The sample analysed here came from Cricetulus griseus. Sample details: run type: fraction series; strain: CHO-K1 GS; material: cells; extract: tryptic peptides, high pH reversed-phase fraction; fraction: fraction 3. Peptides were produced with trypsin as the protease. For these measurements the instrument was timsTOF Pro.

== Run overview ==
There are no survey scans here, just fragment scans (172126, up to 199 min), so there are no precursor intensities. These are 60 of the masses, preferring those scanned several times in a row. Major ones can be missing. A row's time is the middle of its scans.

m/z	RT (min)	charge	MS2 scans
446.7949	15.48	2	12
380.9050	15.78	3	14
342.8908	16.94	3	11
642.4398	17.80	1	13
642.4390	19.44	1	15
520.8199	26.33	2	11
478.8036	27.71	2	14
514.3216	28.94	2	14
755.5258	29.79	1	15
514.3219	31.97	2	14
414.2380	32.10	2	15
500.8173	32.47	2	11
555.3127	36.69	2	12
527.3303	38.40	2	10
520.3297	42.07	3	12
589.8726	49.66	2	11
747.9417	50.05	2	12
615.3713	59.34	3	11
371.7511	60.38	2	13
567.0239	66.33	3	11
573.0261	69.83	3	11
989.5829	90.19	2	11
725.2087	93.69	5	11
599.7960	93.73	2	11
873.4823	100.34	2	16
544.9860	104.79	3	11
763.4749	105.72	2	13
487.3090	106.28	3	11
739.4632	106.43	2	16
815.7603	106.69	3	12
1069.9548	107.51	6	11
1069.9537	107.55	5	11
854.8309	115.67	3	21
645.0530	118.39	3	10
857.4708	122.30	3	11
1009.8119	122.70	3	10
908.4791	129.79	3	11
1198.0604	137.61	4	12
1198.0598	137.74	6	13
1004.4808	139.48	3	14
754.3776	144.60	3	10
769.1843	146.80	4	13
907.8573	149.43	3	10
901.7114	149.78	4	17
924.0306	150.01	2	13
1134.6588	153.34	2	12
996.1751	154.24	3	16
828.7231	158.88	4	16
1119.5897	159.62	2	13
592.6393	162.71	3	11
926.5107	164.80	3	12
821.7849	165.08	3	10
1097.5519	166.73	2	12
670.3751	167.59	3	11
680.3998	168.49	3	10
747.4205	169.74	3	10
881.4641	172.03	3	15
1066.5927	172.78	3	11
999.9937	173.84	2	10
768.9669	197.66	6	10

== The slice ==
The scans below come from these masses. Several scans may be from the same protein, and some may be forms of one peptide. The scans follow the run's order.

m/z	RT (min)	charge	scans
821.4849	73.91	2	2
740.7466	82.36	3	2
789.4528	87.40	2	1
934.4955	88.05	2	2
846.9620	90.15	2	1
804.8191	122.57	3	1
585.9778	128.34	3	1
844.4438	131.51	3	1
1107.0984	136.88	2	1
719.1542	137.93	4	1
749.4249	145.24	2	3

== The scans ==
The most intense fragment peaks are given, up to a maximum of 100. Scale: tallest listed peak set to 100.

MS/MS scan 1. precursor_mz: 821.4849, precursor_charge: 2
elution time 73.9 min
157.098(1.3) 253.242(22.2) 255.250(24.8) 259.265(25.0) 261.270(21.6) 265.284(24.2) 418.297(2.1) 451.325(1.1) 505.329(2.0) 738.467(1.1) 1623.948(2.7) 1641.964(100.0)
Matched peaks: y1 (451.325) | y4 (738.467) | b1 (418.297) | b2 (505.329) | prec (1641.964)
Putative peptide: (+304.21)-LSPSQSTVSK(+304.21), 90%
Source protein: ATP-dependent RNA helicase (Ddx24, A0A8C2LMX8)

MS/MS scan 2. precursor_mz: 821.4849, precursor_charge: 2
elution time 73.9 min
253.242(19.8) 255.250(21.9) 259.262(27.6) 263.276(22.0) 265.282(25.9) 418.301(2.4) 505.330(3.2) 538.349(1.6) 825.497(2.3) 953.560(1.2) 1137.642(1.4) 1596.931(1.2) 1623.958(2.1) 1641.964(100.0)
Matched peaks: y2 (538.349) | y5 (825.497) | y6 (953.560) | y8 (1137.642) | b1 (418.301) | b2 (505.330) | prec (1641.964)
Putative peptide: (+304.21)-LSPSQSTVSK(+304.21), 90%
Source protein: ATP-dependent RNA helicase (Ddx24, A0A8C2LMX8)

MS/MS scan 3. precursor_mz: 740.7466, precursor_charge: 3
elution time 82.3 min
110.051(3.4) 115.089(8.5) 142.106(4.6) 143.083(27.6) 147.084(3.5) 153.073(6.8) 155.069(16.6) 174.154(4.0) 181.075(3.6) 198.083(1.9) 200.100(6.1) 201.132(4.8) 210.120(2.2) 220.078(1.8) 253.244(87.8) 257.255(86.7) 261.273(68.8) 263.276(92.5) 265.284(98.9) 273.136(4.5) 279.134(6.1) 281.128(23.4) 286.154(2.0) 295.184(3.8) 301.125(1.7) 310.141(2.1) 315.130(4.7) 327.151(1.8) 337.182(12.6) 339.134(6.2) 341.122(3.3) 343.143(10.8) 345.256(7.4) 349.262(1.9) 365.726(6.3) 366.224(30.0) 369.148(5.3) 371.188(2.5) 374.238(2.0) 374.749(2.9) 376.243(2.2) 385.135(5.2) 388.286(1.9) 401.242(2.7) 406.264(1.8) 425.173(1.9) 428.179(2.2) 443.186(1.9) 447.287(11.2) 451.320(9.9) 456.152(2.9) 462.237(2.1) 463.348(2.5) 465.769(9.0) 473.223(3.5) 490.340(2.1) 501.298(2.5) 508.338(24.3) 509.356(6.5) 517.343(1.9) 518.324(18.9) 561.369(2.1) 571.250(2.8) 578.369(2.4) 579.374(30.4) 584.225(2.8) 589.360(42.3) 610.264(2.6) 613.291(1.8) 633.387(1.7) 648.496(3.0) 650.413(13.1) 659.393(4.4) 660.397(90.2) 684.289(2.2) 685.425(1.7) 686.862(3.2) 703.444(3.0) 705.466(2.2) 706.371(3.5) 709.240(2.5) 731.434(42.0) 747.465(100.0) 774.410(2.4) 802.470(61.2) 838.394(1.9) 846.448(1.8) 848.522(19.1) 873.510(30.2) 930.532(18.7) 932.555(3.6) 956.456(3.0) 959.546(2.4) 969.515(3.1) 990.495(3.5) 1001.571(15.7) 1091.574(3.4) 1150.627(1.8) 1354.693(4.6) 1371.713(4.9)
Matched peaks: y1 (451.320) | y2 (508.338) | y3 (579.374) | y4 (650.413) | y5 (747.465) | y5(2+) (374.238) | y6 (848.522) | b2 (447.287) | b3 (518.324) | b4 (589.360) | b5 (660.397) | b6 (731.434) | b7 (802.470) | b8 (873.510) | b9 (930.532) | b10 (1001.571) | y3-H2O (561.369) | y4-NH3 (633.387) | y5-NH3(2+) (365.726) | y7-H2O (959.546) | b14-H2O (1354.693) | a6 (703.444) | internal AAG (200.100)
Putative peptide: (+304.21)-AAAAAAAAGAAGNETPAAGK(+304.21), 99%
Source protein: Solute carrier family 12 member 2 isoform X2 (Slc12a2, A0A8C2MVG7)

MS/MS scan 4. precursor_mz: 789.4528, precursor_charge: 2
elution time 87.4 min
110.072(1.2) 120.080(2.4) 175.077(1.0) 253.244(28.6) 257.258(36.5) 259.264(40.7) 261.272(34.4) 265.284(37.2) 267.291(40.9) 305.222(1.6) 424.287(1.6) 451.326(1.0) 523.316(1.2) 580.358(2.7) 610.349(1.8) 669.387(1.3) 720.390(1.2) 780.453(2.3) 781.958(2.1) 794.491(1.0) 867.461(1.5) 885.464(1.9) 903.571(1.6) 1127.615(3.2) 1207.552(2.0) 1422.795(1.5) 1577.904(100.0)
Matched peaks: y1 (451.326) | y2 (580.358) | y4 (794.491) | b2 (523.316) | b3 (610.349) | b6 (885.464) | b6-H2O (867.461) | a1 (424.287) | prec-H2O(2+) (780.453) | prec (1577.904) | Imm-F (120.080)
Putative peptide: (+304.21)-FASSSTLEK(+304.21), 90%
Source protein: PRKC apoptosis WT1 regulator protein isoform X2 (Pawr, A0A8C2LVC2)

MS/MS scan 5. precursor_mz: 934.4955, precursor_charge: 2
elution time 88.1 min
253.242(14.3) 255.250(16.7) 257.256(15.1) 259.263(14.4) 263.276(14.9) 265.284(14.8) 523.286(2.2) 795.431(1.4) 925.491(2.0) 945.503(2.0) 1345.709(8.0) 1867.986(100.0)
Matched peaks: y4 (795.431) | y9 (1345.709) | b2 (523.286) | b6 (945.503) | prec-H2O(2+) (925.491) | prec (1867.986)
Putative peptide: (+304.21)-SMPPLDQPSC(+57.02)K(+304.21), 90%
Source protein: Endophilin-A2 (Sh3gl1, A0A061I2T1)

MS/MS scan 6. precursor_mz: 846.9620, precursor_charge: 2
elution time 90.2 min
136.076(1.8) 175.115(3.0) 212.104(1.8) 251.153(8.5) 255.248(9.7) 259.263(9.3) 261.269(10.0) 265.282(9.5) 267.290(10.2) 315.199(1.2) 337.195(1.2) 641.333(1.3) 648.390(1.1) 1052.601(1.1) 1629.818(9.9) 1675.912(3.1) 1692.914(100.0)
Matched peaks: y6 (641.333) | b3 (648.390) | b6 (1052.601) | prec (1692.914) | Imm-Y (136.076)
Putative peptide: (+304.21)-TIEYLQPNPASR, 60%
Source protein: Endophilin-A2 (Sh3gl1, A0A061I2T1), if the peptide is right

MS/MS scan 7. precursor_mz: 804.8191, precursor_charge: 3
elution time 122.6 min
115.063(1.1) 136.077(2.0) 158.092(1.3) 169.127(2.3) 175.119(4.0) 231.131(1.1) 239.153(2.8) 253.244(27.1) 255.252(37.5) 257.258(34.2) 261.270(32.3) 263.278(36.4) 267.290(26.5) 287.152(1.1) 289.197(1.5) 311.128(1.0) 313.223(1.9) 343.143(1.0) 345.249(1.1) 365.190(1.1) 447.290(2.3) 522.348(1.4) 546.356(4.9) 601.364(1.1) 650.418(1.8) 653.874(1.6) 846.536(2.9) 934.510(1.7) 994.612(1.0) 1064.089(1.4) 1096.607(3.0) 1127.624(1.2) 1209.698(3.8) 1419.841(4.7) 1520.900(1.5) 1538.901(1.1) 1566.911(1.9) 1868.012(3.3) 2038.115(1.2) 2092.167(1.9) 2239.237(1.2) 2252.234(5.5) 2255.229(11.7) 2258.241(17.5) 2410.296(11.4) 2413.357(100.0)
Matched peaks: y2 (522.348) | y3 (650.418) | y5 (846.536) | b4 (1096.607) | b5 (1209.698) | b6(2+) (653.874) | b7 (1419.841) | b8 (1566.911) | a8 (1538.901)
Putative peptide: (+304.21)-K(+304.21)DEDIPLFPVQAK(+304.21), 90%
Source protein: ATP-dependent RNA helicase (Ddx24, A0A8C2LMX8)

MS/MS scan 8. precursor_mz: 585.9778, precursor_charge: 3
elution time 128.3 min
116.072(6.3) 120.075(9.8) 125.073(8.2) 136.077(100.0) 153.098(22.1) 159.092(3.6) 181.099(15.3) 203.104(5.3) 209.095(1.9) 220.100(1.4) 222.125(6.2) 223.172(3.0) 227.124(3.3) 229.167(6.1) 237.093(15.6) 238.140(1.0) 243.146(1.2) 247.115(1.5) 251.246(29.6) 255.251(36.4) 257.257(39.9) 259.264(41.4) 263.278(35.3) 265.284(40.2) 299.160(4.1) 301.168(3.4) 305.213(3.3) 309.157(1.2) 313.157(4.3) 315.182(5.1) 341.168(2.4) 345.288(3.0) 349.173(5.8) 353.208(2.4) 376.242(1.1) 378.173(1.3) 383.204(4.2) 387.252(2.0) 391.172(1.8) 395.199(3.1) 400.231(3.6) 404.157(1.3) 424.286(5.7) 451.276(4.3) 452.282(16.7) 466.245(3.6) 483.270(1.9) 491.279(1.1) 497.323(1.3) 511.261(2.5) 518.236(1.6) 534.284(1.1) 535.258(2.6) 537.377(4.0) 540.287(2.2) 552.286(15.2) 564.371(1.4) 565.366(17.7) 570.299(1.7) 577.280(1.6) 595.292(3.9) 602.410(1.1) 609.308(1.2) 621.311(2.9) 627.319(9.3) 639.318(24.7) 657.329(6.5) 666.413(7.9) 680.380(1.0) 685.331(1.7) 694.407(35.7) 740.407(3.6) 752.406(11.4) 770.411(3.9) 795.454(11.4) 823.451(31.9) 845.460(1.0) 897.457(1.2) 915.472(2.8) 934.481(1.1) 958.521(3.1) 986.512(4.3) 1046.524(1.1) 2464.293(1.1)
Matched peaks: nothing assigned
Putative peptide: no reliable match

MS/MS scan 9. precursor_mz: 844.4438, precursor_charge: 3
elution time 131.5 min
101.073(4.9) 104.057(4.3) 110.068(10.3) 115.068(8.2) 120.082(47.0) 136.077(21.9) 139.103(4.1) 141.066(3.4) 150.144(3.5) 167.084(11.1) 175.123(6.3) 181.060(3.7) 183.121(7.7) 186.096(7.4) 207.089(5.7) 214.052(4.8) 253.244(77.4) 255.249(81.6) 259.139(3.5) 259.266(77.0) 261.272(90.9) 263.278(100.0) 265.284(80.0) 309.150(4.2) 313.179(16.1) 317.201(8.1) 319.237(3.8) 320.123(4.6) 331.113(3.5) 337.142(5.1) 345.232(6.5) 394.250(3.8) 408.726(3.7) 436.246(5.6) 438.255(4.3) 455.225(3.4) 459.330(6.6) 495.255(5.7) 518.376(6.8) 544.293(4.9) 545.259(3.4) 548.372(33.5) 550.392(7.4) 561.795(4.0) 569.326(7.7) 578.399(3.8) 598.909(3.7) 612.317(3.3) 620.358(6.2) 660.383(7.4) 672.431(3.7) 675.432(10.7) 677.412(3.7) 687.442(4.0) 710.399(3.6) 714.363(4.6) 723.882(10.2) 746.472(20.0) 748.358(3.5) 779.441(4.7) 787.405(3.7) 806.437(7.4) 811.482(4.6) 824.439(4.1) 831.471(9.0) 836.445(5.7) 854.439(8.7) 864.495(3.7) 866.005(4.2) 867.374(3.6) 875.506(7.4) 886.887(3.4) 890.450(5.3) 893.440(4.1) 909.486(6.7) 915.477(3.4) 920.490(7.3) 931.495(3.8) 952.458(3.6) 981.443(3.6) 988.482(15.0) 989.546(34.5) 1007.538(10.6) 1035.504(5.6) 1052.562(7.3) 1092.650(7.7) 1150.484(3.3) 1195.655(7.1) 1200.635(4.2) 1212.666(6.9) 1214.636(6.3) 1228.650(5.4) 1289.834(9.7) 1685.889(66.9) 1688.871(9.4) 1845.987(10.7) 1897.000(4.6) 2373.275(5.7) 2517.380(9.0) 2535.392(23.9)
Matched peaks: y2 (548.372) | y3 (677.412) | y5 (920.490) | y6 (1007.538) | y13(2+) (893.440) | b4 (675.432) | b5 (746.472) | b6 (875.506) | b7 (989.546) | y3-NH3 (660.383) | y6-H2O(2+) (495.255) | y10-H2O(2+) (714.363) | b10-H2O (1212.666) | Imm-F (120.082)
Putative peptide: (+304.21)-LVSAAENPSGFFSNEEPK(+304.21), 90%
Source protein: ATP-dependent RNA helicase (Ddx24, A0A8C2LMX8)

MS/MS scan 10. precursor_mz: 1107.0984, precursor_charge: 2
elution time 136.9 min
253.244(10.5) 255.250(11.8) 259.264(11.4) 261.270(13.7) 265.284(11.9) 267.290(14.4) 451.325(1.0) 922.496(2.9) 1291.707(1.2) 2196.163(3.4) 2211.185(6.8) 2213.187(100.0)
Matched peaks: y1 (451.325) | y8 (1291.707) | b5 (922.496) | prec (2213.187)
Putative peptide: (+304.21)-QNFIDPLQNLC(+57.02)DK(+304.21), 60%
Source protein: Endophilin-A2 (Sh3gl1, A0A061I2T1), if the peptide is right

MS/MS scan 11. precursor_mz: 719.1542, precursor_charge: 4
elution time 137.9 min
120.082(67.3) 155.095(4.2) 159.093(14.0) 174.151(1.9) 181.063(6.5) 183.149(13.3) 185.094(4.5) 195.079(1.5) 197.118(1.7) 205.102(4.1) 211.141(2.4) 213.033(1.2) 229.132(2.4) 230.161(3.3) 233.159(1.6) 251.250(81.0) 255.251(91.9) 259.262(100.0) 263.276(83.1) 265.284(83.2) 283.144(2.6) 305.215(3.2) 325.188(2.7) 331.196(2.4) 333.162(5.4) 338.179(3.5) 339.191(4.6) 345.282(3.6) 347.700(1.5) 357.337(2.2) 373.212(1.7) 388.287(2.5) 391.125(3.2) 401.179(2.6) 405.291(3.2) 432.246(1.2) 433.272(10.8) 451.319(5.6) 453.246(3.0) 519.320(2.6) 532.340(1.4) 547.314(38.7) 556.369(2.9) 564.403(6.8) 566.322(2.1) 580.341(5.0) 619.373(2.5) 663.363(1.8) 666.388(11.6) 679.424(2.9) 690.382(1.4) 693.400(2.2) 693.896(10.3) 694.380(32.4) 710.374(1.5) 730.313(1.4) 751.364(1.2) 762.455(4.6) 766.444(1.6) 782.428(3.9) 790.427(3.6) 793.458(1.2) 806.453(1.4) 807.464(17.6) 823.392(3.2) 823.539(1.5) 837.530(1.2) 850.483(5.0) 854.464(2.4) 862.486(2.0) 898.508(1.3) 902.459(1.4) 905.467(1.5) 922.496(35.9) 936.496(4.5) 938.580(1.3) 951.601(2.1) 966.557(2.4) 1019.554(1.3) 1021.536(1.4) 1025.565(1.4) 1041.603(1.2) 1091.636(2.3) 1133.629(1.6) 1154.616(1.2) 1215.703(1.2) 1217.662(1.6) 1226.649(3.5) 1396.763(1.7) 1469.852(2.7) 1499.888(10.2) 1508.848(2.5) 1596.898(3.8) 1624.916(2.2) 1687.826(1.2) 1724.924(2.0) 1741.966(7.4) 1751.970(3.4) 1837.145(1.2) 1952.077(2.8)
Matched peaks: y1 (451.319) | y2 (564.403) | y3 (679.424) | y4(2+) (556.369) | y6(2+) (693.896) | y7 (1499.888) | y9 (1741.966) | y11 (1952.077) | b1 (433.272) | b2 (547.314) | b3 (694.380) | b4 (807.464) | b5 (922.496) | b6 (1019.554) | y8-NH3 (1596.898) | y9-NH3 (1724.924) | y9-H2O(2+) (862.486) | y12-NH3(2+) (1025.565) | b4-NH3 (790.427) | b5-NH3 (905.467) | a2 (519.320) | a3 (666.388) | internal PLQN (453.246) | internal DK(+304.21)D (663.363) | internal C(+57.02)DK(+304.21)D (823.392) | Imm-F (120.082) | whole tag (305.215)
Putative peptide: (+304.21)-QNFIDPLQNLC(+57.02)DK(+304.21)DLK(+304.21), 99%
Source protein: Endophilin-A2 (Sh3gl1, A0A061I2T1)

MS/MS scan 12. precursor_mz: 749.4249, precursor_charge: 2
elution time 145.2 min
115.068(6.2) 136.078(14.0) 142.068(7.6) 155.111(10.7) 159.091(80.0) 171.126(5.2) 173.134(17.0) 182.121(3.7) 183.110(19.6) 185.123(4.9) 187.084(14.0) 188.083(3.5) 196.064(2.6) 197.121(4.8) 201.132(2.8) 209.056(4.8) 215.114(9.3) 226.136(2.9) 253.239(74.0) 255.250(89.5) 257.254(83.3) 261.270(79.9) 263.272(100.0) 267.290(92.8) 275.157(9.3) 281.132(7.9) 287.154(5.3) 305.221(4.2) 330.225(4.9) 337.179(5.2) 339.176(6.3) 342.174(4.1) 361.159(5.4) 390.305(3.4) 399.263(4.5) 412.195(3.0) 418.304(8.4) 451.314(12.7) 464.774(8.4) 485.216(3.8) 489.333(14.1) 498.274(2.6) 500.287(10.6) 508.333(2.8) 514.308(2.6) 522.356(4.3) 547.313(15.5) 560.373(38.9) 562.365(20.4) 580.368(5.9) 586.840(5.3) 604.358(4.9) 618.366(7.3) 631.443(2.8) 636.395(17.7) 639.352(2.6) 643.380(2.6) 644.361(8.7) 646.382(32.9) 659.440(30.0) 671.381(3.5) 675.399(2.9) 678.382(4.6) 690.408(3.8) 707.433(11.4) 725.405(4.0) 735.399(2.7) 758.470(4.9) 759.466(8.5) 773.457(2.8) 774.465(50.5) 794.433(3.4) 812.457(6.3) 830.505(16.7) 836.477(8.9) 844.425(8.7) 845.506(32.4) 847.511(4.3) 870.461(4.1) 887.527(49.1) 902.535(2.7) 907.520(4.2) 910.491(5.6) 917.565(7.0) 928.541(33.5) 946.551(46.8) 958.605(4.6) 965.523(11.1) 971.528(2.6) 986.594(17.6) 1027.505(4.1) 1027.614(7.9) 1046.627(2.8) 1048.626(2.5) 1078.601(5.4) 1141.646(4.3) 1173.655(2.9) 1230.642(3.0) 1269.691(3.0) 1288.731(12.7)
Matched peaks: y1 (451.314) | y2 (508.333) | y4 (707.433) | y5 (836.477) | y6 (965.523) | b1 (418.304) | y4-NH3 (690.408) | b3-H2O (644.361) | a1 (390.305)
Putative peptide: (+304.21)-LDEEQAGK(+304.21), 90%
Source protein: ATP-dependent RNA helicase (Ddx24, A0A8C2LMX8)

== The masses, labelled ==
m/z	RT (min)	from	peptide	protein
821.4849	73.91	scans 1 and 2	(+304.21)-LSPSQSTVSK(+304.21)	Ddx24
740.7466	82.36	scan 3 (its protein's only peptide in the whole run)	(+304.21)-AAAAAAAAGAAGNETPAAGK(+304.21)	Slc12a2 (rests on one peptide)
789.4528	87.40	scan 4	(+304.21)-FASSSTLEK(+304.21)	Pawr
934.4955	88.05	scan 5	(+304.21)-SMPPLDQPSC(+57.02)K(+304.21)	Sh3gl1
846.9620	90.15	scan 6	(+304.21)-TIEYLQPNPASR (uncertain)	Sh3gl1, if the peptide is right
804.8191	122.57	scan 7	(+304.21)-K(+304.21)DEDIPLFPVQAK(+304.21)	Ddx24
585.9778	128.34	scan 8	no label	-
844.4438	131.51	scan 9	(+304.21)-LVSAAENPSGFFSNEEPK(+304.21)	Ddx24
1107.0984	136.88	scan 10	(+304.21)-QNFIDPLQNLC(+57.02)DK(+304.21) (uncertain)	Sh3gl1, if the peptide is right
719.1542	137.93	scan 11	(+304.21)-QNFIDPLQNLC(+57.02)DK(+304.21)DLK(+304.21)	Sh3gl1
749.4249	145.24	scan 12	(+304.21)-LDEEQAGK(+304.21)	Ddx24

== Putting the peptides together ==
- Scans 1, 2, 7, 9 and 12: 4 peptides of ATP-dependent RNA helicase (Ddx24, A0A8C2LMX8). These scans cover residues 94-111, 202-211, 392-399 and 739-751 of its 889 residues.
- Scans 5 and 11: 2 peptides of Endophilin-A2 (Sh3gl1, A0A061I2T1). These scans cover residues 137-152 and 302-312 of its 368 residues. Scans 6 and 10 may belong here too.